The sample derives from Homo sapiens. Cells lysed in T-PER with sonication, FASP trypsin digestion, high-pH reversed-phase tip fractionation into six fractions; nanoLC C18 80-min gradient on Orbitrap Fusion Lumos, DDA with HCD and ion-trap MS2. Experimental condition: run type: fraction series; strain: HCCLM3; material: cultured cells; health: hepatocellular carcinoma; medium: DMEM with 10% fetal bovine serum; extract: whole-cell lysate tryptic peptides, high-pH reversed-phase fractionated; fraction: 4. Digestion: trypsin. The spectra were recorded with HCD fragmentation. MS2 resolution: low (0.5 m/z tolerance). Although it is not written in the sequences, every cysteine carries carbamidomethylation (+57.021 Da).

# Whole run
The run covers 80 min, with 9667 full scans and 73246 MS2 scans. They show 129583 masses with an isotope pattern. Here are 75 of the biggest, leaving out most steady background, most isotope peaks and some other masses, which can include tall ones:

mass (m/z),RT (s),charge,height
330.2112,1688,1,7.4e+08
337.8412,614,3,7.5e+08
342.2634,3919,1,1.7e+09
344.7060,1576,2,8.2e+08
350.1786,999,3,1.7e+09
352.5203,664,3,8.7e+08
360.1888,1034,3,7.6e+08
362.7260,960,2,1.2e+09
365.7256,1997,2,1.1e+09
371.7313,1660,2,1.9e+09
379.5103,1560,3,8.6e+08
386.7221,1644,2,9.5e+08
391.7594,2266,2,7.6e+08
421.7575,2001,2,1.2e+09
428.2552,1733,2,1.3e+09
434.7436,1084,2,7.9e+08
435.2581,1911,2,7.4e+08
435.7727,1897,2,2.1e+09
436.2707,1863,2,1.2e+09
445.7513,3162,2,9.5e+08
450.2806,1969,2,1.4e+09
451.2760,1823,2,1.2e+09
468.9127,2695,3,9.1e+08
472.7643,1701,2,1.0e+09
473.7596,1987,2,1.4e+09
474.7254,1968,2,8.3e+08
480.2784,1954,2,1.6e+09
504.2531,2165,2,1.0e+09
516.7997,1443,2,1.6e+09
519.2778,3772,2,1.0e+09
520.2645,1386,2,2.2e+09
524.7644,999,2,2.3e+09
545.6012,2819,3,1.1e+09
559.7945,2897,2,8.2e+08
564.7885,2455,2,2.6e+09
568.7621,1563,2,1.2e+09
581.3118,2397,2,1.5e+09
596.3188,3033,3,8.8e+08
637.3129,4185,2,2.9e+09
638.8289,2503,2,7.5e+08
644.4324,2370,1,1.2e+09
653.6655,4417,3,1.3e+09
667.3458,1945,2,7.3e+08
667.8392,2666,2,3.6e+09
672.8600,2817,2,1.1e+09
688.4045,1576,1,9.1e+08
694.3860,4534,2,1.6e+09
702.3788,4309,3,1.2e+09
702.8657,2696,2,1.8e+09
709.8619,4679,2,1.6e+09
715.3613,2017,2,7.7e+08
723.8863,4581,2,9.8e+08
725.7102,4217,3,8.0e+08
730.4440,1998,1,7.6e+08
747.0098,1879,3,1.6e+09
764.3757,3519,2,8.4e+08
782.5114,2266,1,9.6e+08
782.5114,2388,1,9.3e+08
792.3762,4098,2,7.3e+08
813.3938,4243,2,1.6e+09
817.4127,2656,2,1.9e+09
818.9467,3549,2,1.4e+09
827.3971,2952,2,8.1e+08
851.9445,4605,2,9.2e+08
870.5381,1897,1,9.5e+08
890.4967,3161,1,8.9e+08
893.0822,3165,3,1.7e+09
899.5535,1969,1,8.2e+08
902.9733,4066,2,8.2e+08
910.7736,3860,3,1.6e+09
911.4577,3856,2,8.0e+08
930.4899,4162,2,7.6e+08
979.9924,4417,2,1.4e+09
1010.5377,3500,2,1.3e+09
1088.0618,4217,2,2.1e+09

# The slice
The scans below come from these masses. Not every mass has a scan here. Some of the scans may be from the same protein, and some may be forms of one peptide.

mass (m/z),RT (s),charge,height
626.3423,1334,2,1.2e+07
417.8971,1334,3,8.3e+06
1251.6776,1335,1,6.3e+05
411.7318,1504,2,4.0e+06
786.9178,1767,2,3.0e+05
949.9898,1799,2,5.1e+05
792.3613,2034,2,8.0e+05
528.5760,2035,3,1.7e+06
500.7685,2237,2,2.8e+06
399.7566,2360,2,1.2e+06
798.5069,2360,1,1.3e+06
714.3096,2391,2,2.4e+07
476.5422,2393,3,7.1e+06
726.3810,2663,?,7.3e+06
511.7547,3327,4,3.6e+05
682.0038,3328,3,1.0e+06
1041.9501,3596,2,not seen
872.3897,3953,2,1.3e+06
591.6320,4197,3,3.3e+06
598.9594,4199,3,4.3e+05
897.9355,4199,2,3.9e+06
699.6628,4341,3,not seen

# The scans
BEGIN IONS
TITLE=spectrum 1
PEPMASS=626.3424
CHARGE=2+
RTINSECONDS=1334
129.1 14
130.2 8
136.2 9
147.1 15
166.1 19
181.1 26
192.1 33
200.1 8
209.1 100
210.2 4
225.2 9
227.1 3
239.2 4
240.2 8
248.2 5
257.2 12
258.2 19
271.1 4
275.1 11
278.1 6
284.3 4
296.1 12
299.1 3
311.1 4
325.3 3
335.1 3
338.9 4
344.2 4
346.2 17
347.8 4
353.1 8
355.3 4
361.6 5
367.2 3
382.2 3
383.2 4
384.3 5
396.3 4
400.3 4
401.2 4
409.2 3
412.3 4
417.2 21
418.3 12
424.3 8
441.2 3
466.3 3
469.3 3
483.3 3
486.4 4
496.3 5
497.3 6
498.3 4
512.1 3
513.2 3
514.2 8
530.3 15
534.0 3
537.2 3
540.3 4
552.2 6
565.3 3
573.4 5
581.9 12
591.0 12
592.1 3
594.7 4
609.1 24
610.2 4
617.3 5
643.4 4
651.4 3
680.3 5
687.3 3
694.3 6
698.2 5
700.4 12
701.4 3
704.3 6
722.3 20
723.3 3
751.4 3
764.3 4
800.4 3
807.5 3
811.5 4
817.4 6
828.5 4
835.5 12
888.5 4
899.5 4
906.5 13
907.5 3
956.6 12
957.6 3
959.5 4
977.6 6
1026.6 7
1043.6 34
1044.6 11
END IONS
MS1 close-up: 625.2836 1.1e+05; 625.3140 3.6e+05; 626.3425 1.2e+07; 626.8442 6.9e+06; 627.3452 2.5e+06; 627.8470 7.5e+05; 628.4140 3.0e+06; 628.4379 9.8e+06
Explained peaks:
  209.1 b2
  1043.6 y11
  192.1 b2-NH3
  181.1 a2
  417.2 y4
  722.3 b8
  258.2 y2-NH3
  346.2 y3
  530.3 y5
  147.1 y1
  129.1 y1-H2O
  906.5 b10
  700.4 y7
  835.5 b9
  956.6 y10
  296.1 b3
  591.0 y12^2
  257.2 y2-H2O
  581.9 y12-H2O^2
  275.1 y2
  1044.6 y11 13C
  353.1 b4
  424.3 b5
  278.1 b3-H2O
  704.3 b8-H2O
  977.6 b11
  817.4 b9-H2O
  552.2 b6
  899.5 y9
  888.5 b10-H2O
  959.5 b11-H2O
  828.5 y8
  811.5 y8-NH3
  643.4 y6
  396.3 a5
  907.5 b10 13C
  723.3 b8 13C
  335.1 b4-H2O
  701.4 y7 13C
  957.6 y10 13C
Candidates, best first:
1. AHSGAQGLLAAQK | very strong
Source protein: Tyrosine--tRNA ligase, mitochondrial (YARS2, Q9Y2Z4)

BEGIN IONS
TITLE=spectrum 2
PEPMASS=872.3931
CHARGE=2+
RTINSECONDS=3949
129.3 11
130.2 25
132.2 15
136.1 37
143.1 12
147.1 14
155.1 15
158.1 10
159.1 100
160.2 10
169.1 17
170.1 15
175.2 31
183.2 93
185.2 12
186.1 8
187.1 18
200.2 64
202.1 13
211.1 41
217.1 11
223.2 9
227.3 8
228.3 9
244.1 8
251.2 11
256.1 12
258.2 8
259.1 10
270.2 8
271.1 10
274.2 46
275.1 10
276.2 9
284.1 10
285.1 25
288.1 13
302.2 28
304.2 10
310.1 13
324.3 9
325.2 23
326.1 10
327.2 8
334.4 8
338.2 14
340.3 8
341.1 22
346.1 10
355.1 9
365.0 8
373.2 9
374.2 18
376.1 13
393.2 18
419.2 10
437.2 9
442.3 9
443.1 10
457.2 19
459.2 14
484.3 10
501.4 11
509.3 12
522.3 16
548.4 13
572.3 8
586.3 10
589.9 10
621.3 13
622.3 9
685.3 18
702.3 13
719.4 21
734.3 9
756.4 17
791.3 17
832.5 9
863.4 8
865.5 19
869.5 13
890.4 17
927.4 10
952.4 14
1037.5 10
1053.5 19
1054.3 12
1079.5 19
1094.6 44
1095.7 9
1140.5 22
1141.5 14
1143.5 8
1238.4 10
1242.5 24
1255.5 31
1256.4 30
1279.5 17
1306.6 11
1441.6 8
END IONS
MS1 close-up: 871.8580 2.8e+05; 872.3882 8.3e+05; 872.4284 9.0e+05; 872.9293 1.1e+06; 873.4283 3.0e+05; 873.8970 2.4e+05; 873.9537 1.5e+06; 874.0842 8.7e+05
Explained peaks:
  274.2 a2
  1094.6 y9
  136.1 immonium Y
  175.2 y1
  302.2 b2
  791.3 y6
  1279.5 y11
  890.4 y7
  522.3 b4
  548.4 y4
  288.1 y2
  419.2 y3
  284.1 b2-H2O
  158.1 y1-NH3
  1037.5 y8
  1095.7 y9 13C
  437.2 a3
  270.2 y2-H2O
  863.4 parent-H2O^2
Candidates, best first:
1. WDYGQGFVNEEMIR | very strong
Source protein: NADH-cytochrome b5 reductase 3 (CYB5R3, P00387)

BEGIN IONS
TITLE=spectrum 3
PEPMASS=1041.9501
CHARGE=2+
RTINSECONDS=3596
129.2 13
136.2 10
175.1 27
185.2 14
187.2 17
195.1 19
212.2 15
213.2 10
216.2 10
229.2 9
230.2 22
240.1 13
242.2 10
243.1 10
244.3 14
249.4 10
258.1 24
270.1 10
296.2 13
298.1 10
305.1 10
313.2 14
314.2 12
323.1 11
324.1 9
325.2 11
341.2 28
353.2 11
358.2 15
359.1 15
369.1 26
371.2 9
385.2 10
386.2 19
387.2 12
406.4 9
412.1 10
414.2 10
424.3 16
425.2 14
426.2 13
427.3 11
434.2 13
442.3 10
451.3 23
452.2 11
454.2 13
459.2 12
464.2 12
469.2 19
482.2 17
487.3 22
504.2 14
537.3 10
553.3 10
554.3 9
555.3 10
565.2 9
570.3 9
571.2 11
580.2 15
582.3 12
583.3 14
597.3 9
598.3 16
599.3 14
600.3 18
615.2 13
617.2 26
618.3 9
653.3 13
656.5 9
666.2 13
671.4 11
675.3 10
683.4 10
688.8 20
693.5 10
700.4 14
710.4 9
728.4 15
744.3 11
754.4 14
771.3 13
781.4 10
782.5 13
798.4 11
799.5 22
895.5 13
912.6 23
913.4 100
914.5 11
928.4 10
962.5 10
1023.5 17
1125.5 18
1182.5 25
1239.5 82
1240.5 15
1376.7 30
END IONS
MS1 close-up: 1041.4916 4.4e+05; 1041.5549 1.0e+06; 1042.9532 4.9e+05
Explained peaks:
  913.4 y7
  1239.5 y11
  1376.7 y12
  175.1 y1
  1182.5 y10
  451.3 y3
  688.8 y12^2
  1125.5 y9
  1240.5 y11 13C
  580.2 y4
  434.2 b4 or y3-NH3
  895.5 y7-H2O
  914.5 y7 13C
  270.1 y2-H2O
  136.2 immonium Y
Candidates, best first:
1. ESGCSWHGGPDGLYEYLR | very strong
Source protein: Aldehyde dehydrogenase family 16 member A1 (ALDH16A1, Q8IZ83)

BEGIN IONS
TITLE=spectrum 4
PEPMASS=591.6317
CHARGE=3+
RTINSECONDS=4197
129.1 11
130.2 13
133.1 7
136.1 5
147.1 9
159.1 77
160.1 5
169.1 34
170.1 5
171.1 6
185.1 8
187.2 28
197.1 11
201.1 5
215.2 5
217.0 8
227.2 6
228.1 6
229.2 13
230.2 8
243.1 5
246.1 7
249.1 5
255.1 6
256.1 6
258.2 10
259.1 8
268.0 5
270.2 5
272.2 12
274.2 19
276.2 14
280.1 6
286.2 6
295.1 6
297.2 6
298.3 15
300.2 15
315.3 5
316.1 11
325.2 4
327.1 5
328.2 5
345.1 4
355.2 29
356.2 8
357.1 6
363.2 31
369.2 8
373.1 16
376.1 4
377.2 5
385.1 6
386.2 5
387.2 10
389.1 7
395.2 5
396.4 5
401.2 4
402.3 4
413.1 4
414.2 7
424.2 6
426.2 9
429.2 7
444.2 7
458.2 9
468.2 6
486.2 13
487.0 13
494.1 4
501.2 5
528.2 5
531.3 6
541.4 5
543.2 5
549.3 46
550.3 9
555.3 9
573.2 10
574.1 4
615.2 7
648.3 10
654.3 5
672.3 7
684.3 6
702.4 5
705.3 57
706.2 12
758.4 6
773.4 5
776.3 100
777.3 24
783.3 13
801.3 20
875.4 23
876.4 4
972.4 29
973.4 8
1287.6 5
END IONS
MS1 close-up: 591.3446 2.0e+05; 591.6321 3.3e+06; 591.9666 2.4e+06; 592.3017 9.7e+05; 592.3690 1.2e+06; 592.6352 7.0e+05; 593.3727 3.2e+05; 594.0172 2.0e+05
Explained peaks:
  776.3 y7
  159.1 immonium W
  705.3 y6
  549.3 y4
  169.1 b2-H2O
  363.2 y3
  972.4 y9
  355.2 b3-H2O
  187.2 b2
  777.3 y7 13C
  875.4 y8
  801.3 b7
  373.1 b3
  276.2 y2
  486.2 b4
  783.3 b7-H2O
  487.0 y9^2
  706.2 y6 13C
  272.2 b5^2
  129.1 y1-H2O
  648.3 y5
  258.2 y2-H2O
  147.1 y1
  550.3 y4 13C
  973.4 y9 13C
  356.2 b3-H2O 13C
  672.3 b6
  531.3 y4-H2O
  758.4 y7-H2O
  773.4 a7
  1287.6 y12
  654.3 b6-H2O
  543.2 b5
  876.4 y8 13C
Candidates, best first:
1. VSWLGEEPVAGVWSEK | very strong
Source protein: Glutamate-rich WD repeat-containing protein 1 (GRWD1, Q9BQ67)

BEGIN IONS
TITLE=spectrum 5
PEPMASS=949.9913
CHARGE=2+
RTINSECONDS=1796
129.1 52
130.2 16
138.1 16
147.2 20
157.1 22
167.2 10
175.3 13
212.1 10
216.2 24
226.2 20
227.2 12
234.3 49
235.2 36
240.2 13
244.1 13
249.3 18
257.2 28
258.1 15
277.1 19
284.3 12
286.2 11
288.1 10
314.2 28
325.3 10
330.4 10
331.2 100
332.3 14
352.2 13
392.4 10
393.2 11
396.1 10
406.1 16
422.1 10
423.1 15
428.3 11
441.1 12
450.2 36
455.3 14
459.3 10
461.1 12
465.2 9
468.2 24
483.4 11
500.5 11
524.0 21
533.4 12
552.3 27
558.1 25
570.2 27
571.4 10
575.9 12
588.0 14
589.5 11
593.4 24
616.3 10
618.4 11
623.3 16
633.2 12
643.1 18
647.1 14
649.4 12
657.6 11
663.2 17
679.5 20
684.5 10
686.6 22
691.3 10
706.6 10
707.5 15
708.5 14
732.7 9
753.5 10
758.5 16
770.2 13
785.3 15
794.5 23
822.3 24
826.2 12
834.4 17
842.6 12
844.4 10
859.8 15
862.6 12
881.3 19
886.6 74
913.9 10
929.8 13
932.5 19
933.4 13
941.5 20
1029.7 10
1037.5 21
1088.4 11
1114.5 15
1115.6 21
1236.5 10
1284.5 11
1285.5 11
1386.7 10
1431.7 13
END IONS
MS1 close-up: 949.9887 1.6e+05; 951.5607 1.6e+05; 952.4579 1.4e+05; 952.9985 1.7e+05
Explained peaks:
  331.2 y3
  129.1 y1-H2O
  234.3 y2
  257.2 b2
  314.2 y3-NH3
  216.2 y2-H2O
  468.2 y4
  1037.5 y9
  147.2 y1
  1114.5 b9
  1431.7 b12
  240.2 b2-NH3
  862.6 b7
  533.4 b4
  575.9 y10^2
  844.4 b7-H2O
Candidates, best first:
1. KKFEESIHDVAFHPSK | very strong
Source protein: Striatin (STRN, O43815)

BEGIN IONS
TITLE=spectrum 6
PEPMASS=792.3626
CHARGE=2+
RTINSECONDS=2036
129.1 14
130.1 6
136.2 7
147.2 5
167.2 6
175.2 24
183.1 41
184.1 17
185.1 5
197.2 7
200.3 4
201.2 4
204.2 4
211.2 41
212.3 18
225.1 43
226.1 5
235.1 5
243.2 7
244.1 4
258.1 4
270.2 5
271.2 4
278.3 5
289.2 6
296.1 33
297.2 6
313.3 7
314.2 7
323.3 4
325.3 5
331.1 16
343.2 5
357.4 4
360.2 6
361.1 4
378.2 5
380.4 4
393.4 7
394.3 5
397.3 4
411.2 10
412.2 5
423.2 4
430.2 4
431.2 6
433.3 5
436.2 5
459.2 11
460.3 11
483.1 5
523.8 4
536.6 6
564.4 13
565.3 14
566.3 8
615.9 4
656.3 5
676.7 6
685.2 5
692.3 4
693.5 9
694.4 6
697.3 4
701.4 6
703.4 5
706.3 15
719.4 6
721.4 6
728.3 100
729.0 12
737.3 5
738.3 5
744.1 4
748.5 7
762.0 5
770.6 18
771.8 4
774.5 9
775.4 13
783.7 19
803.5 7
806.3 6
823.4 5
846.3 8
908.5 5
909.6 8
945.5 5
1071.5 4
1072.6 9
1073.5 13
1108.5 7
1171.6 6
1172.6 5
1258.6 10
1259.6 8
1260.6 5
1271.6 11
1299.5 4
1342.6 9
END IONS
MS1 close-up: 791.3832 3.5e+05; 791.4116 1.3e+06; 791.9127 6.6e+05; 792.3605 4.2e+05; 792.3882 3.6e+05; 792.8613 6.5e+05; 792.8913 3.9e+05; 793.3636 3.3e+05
Explained peaks:
  225.1 b2
  296.1 b3
  175.2 y1
  783.7 parent-H2O^2
  331.1 y2
  459.2 b4
  1271.6 y9-NH3
  1342.6 y10-NH3
  846.3 y6-NH3
  197.2 a2
  1108.5 y8-NH3
  313.3 y2-H2O
  136.2 immonium Y
  721.4 b6
  431.2 a4
  945.5 y7-NH3
Candidates, best first:
1. SHAYYVCAWDRR | very strong
Source protein: Myeloid-associated differentiation marker (MYADM, Q96S97)

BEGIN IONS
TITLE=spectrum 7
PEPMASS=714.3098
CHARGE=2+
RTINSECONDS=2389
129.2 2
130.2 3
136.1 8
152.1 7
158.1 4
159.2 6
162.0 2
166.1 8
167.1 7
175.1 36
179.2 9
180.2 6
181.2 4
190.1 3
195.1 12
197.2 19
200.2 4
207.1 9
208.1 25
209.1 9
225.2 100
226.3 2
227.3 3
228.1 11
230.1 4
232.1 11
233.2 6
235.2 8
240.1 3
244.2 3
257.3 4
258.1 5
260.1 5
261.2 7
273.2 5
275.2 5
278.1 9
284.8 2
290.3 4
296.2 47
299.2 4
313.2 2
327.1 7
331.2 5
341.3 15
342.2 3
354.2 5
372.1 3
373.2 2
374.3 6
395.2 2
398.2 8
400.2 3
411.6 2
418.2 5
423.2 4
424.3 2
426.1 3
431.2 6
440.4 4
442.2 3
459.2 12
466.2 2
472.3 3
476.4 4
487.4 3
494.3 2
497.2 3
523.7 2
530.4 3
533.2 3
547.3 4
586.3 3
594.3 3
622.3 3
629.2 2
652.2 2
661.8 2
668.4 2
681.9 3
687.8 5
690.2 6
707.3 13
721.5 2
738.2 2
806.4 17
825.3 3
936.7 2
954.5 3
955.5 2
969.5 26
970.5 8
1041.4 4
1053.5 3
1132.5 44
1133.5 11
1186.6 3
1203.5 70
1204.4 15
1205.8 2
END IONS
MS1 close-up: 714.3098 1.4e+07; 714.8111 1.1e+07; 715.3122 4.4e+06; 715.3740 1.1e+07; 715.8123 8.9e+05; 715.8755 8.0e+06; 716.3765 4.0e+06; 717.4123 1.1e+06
Against scan 6, the neutral mass is about 156.11 Da lighter. Recurring here: scan 6's b2, b3, b4 and y1.
Explained peaks:
  225.2 b2
  1203.5 y9
  296.2 b3
  1132.5 y8
  175.1 y1
  969.5 y7
  208.1 b2-NH3
  197.2 a2
  806.4 y6
  1204.4 y9 13C
  707.3 y5
  459.2 b4
  1133.5 y8 13C
  278.1 b3-H2O
  207.1 b2-H2O
  136.1 immonium Y
  970.5 y7 13C
  431.2 a4
  159.2 immonium W
  290.3 y2
  547.3 y4
  158.1 y1-NH3
  622.3 b5
Candidates, best first:
1. SHAYYVCAWDR | very strong
Source protein: Myeloid-associated differentiation marker (MYADM, Q96S97)

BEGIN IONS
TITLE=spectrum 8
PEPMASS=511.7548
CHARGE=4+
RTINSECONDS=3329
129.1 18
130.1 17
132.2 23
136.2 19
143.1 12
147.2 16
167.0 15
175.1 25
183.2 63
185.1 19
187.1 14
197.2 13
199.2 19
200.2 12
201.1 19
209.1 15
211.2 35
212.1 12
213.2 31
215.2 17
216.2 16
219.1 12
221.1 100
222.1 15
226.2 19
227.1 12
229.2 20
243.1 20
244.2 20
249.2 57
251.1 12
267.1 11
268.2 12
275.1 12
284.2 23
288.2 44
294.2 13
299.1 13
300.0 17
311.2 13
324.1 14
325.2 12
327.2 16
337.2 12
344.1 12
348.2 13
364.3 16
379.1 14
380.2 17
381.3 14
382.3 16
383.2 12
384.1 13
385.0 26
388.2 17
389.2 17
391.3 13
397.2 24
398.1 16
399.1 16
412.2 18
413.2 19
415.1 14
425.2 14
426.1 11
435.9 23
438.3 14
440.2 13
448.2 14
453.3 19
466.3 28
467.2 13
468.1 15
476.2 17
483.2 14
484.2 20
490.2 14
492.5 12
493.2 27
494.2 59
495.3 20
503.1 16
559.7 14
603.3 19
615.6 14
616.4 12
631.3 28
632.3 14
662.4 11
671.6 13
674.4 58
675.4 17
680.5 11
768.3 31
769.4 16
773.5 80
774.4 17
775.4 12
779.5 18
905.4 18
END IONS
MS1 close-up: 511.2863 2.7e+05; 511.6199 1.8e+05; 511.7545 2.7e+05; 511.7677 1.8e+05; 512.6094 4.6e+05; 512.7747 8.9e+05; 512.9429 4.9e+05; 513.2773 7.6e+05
Explained peaks:
  768.3 y7
  631.3 y6
  175.1 y1
  243.1 b2
  905.4 y8
  388.2 y3
  503.1 y4
  769.4 y7 13C
  632.3 y6 13C
  680.5 y12^2
Candidates, best first:
1. NQPDMVELLVHHGADVNR | strong
Source protein: Ankyrin repeat and SOCS box protein 6 (ASB6, Q9NWX5)

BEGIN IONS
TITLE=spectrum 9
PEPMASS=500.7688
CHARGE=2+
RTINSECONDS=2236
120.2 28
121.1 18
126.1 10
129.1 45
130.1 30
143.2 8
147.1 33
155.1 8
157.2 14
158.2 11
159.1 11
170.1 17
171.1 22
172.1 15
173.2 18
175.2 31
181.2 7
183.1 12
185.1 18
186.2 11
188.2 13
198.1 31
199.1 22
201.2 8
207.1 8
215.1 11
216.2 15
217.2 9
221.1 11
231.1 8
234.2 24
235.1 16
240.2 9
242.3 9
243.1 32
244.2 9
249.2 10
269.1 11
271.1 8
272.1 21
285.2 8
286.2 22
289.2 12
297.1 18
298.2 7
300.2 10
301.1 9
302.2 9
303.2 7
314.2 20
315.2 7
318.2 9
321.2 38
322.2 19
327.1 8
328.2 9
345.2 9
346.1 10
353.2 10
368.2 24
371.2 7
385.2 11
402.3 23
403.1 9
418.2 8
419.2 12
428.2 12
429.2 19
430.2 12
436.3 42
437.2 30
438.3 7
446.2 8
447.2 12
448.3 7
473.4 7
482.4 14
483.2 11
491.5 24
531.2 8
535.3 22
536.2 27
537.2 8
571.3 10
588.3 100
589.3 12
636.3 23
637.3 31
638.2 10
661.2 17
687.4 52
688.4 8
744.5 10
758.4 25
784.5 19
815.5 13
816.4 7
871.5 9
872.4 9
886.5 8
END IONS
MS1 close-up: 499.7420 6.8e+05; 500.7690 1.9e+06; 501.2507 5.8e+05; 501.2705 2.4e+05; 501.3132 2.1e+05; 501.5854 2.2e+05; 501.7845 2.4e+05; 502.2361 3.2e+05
Explained peaks:
  588.3 y4
  687.4 y5
  129.1 b2
  243.1 b3
  175.2 y1
  758.4 y6
  402.3 y3
  272.1 y2-NH3
  314.2 b4
  297.1 b4-NH3
  157.2 y1-H2O
  289.2 y2
  589.3 y4 13C
  159.1 immonium W
  215.1 a3
  385.2 y3-NH3 or a5
  403.1 y3 13C
  688.4 y5 13C
  271.1 y2-H2O
Candidates, best first:
1. AGNAVWLNR | very strong
Source protein: Tyrosine--tRNA ligase, mitochondrial (YARS2, Q9Y2Z4)

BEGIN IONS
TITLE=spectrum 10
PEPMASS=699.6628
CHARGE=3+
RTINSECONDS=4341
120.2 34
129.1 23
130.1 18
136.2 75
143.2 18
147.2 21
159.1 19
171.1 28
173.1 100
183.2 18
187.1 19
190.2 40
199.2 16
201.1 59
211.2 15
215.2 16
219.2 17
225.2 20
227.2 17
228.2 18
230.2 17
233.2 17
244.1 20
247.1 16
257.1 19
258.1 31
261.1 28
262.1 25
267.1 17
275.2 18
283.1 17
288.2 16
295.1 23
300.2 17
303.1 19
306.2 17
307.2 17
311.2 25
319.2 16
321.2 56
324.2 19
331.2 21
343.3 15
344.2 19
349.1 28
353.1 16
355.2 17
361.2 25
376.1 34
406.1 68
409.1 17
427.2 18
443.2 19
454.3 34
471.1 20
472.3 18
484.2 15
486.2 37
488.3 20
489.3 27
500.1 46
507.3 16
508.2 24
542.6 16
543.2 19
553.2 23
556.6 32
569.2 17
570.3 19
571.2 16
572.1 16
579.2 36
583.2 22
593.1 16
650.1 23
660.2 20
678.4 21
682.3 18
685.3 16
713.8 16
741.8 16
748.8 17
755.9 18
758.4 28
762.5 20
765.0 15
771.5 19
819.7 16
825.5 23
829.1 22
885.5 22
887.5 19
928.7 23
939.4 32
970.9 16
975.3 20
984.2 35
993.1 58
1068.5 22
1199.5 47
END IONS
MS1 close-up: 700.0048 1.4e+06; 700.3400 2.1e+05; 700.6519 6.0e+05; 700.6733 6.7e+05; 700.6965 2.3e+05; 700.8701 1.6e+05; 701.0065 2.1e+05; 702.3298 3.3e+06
Explained peaks: none made
Candidates, best first: none found

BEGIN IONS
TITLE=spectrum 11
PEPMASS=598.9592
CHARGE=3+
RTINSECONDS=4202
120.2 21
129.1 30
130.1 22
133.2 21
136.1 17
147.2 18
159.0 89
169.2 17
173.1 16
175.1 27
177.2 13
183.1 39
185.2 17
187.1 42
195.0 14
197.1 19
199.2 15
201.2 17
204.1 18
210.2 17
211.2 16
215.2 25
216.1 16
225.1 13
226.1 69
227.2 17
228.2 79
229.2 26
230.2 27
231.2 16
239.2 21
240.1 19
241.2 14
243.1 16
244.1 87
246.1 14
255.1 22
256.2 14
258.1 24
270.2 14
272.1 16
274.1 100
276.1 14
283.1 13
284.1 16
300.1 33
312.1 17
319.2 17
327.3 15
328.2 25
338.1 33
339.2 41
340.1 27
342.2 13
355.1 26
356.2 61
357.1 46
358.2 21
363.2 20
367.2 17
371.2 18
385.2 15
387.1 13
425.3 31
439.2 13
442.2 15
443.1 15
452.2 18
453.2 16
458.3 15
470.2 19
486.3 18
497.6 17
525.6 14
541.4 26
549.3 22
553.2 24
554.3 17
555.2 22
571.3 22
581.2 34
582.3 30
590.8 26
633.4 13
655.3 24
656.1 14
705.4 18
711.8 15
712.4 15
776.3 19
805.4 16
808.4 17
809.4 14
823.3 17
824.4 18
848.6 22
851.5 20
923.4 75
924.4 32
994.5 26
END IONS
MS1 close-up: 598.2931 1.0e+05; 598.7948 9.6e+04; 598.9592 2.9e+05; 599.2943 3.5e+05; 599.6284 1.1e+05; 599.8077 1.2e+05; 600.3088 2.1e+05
Relative to scan 4, the neutral mass is about 21.98 Da heavier. The peaks in common include that scan's b2, b4, y1, y2, y3, y4, y6 and y7. Moved by the same mass: that scan's b7 to 823.3.
Explained peaks:
  159.0 immonium W
  187.1 b2
  129.1 y1-H2O
  355.1 b3-H2O
  848.6 y15^2
  549.3 y4
  363.2 y3
  776.3 y7
  705.4 y6
  147.2 y1
  486.3 b4
  823.3 b7
  805.4 b7-H2O or y14^2
  711.8 y13^2
  276.1 y2
Candidates, best first:
1. VSWLGEEPVAGVWSEK, carrying a sodium ion in place of a proton (+21.982 Da) at an undetermined site | strong
Source protein: Glutamate-rich WD repeat-containing protein 1 (GRWD1, Q9BQ67)

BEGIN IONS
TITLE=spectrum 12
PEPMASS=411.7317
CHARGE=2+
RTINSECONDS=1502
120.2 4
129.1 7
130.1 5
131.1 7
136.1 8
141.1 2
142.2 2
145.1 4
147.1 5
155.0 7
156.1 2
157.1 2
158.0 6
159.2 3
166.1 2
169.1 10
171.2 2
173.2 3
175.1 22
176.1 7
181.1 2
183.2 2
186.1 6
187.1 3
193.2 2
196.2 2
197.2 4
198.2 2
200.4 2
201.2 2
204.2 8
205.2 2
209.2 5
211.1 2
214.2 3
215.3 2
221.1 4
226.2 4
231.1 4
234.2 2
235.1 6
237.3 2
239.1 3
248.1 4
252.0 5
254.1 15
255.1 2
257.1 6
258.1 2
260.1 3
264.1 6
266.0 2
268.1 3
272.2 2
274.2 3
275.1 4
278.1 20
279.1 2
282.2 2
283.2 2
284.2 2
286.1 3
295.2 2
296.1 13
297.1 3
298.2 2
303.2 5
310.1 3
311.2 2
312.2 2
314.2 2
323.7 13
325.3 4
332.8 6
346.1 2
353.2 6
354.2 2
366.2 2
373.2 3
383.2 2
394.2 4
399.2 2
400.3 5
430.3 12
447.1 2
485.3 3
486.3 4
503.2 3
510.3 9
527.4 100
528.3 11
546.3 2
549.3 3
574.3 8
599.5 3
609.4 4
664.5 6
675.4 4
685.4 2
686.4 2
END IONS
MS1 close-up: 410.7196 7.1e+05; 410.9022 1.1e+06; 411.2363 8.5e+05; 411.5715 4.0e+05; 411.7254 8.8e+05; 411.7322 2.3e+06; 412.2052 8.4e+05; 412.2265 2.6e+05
Explained peaks:
  527.4 y5
  175.1 y1
  278.1 b3-H2O
  296.1 b3
  430.3 y4
  528.3 y5 13C
  510.3 y5-NH3
  131.1 a2
  664.5 y6
  274.2 y2
  373.2 y3
  549.3 b6
  268.1 a3
  141.1 b2-H2O
Candidates, best first:
1. SAHPGVVR | very strong
Source protein: Aldehyde dehydrogenase family 16 member A1 (ALDH16A1, Q8IZ83)

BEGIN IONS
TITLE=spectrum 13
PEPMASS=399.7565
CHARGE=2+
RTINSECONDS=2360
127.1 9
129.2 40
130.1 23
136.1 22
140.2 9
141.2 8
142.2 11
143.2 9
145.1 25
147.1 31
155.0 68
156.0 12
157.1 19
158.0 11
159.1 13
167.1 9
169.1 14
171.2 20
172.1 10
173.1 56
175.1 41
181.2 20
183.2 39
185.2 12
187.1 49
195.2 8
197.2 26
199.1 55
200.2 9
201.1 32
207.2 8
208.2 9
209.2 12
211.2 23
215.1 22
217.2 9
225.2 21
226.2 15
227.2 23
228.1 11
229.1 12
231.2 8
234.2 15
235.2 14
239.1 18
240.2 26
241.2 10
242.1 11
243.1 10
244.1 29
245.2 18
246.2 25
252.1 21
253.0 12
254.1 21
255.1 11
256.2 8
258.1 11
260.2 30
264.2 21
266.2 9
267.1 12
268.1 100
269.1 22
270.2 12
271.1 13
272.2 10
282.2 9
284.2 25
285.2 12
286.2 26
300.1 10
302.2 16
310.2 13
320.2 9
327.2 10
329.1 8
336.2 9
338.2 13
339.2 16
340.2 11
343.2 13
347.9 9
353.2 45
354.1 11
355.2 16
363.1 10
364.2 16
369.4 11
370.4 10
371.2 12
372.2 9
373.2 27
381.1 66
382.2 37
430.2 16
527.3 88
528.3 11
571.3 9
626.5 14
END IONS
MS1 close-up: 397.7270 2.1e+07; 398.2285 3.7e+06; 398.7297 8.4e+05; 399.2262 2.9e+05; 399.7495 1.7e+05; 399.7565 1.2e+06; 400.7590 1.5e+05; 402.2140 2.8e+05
Explained peaks:
  527.3 y5
  155.0 b2-H2O
  173.1 b2
  129.2 y1-H2O
  147.1 y1
  260.2 y2
  145.1 a2
  430.2 y4
  626.5 y6
  528.3 y5 13C
  272.2 b3
Candidates, best first:
1. ATVPGLLK | very strong
Source protein: Myeloid-associated differentiation marker (MYADM, Q96S97)

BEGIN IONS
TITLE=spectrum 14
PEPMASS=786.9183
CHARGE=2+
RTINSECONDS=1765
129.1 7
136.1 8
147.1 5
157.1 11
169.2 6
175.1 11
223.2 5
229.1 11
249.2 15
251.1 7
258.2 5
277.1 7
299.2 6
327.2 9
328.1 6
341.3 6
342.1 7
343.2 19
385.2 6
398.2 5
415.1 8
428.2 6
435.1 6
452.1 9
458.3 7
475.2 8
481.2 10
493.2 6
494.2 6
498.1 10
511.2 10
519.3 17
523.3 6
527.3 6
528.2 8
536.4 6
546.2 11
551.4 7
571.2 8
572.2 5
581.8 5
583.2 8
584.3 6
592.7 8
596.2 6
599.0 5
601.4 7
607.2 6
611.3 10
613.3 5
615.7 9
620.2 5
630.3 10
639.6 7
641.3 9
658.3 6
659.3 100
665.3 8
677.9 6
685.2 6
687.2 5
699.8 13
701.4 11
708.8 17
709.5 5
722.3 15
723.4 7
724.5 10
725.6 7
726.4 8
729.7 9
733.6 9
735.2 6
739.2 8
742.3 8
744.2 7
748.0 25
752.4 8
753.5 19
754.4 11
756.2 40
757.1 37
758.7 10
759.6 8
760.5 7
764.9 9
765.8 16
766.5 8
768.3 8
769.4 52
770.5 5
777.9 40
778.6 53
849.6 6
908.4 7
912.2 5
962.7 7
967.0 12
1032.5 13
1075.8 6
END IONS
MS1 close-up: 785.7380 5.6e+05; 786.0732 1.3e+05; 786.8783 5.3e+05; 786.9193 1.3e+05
Explained peaks:
  777.9 parent-H2O^2
  343.2 y3 or b3-H2O
  229.1 y2-NH3
  724.5 b6
  511.2 y5-NH3
  498.1 b4
  611.3 b5
  665.3 y6
  583.2 a5
  528.2 y5
  962.7 y9
  129.1 y1-H2O
  908.4 b8
  849.6 y8
  1075.8 y10
  147.1 y1
Candidates, best first:
1. ECAHLLLAHNAPVK | strong
Source protein: Ankyrin repeat domain-containing protein 13C (ANKRD13C, Q8N6S4)

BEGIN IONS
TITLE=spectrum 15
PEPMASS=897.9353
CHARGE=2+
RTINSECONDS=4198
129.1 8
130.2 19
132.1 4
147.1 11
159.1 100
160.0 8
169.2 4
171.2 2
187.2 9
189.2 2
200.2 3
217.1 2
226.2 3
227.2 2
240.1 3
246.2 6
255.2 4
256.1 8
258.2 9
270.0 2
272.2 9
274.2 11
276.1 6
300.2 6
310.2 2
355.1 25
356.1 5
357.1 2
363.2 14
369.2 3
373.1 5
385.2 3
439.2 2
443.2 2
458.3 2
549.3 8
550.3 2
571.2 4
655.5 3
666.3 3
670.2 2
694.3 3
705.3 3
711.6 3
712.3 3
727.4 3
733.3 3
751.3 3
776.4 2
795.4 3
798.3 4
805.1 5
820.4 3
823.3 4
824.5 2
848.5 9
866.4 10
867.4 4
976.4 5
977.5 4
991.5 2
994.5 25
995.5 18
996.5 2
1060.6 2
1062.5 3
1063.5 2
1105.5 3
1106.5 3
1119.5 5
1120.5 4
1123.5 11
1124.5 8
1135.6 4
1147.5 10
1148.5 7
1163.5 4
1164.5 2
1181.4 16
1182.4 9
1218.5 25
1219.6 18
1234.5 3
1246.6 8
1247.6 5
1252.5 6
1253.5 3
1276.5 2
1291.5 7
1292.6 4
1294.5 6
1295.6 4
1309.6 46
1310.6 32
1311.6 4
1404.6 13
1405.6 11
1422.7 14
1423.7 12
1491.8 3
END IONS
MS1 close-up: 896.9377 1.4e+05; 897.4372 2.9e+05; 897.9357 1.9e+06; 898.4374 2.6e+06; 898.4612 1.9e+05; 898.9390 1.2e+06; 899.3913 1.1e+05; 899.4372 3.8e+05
Same neutral mass as scan 11, at another charge and at about the same time. The peaks in common include scan 11's b7, y1, y2, y3, y4, y6, y7 and y15^2.
Explained peaks:
  1309.6 y12
  1310.6 y12 13C
  1218.5 a12
  355.1 b3-H2O
  1422.7 y13
  363.2 y3
  1404.6 y13-H2O or a13
  1423.7 y13 13C
  1123.5 y10
  147.1 y1
  1147.5 b11
  848.5 y15^2
  187.2 b2
  549.3 y4
  129.1 y1-H2O
  1124.5 y10 13C
  1246.6 b12
  1148.5 b11 13C
  1291.5 y12-H2O
  1252.5 y11
  276.1 y2
  373.1 b3
  1119.5 a11
  1247.6 b12 13C
  356.1 b3-H2O 13C
  823.3 b7
  169.2 b2-H2O
  795.4 a7
  1105.5 y10-H2O
  1253.5 y11 13C
  1234.5 y11-H2O
  1062.5 a10
  705.3 y6
  824.5 b7 13C
  991.5 a9
  458.3 a4
  550.3 y4 13C
  776.4 y7
Candidates, best first:
1. VSWLGEEPVAGVWSEK, carrying a sodium ion in place of a proton (+21.982 Da) at an undetermined site | strong
Source protein: Glutamate-rich WD repeat-containing protein 1 (GRWD1, Q9BQ67)

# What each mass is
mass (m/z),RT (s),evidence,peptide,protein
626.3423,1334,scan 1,AHSGAQGLLAAQK,YARS2
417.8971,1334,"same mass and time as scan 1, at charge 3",AHSGAQGLLAAQK,YARS2
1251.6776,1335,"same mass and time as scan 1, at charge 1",AHSGAQGLLAAQK,YARS2
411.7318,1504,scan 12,SAHPGVVR,ALDH16A1
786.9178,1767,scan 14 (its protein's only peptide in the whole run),ECAHLLLAHNAPVK,ANKRD13C (rests on one peptide)
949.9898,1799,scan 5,KKFEESIHDVAFHPSK,STRN
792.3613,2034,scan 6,SHAYYVCAWDRR,MYADM
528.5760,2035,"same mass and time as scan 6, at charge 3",SHAYYVCAWDRR,MYADM
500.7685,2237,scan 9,AGNAVWLNR,YARS2
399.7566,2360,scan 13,ATVPGLLK,MYADM
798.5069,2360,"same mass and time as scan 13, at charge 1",ATVPGLLK,MYADM
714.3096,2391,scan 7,SHAYYVCAWDR,MYADM
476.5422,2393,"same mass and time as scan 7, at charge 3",SHAYYVCAWDR,MYADM
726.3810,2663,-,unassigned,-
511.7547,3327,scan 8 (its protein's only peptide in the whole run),NQPDMVELLVHHGADVNR,ASB6 (rests on one peptide)
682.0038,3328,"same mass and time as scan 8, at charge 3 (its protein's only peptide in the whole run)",NQPDMVELLVHHGADVNR,ASB6 (rests on one peptide)
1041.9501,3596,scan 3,ESGCSWHGGPDGLYEYLR,ALDH16A1
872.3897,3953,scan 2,WDYGQGFVNEEMIR,CYB5R3
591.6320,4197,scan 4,VSWLGEEPVAGVWSEK,GRWD1
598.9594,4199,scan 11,"VSWLGEEPVAGVWSEK, carrying a sodium ion in place of a proton (+21.982 Da) at an undetermined site",GRWD1
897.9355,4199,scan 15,VSWLGEEPVAGVWSEK with a sodium ion in place of a proton (+21.982 Da); the site is not settled,GRWD1
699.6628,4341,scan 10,unassigned,-

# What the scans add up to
- Scans 1 and 9: 2 peptides of Tyrosine--tRNA ligase, mitochondrial (YARS2, Q9Y2Z4). These scans cover residues 31-43 and 286-294 of its 477 residues.
- Scans 3 and 12: 2 peptides of Aldehyde dehydrogenase family 16 member A1 (ALDH16A1, Q8IZ83). These scans cover residues 94-101 and 469-486 of its 802 residues.
- Scans 6, 7 and 13: 3 peptides of Myeloid-associated differentiation marker (MYADM, Q96S97). These scans cover residues 170-177 and 282-293 of its 322 residues.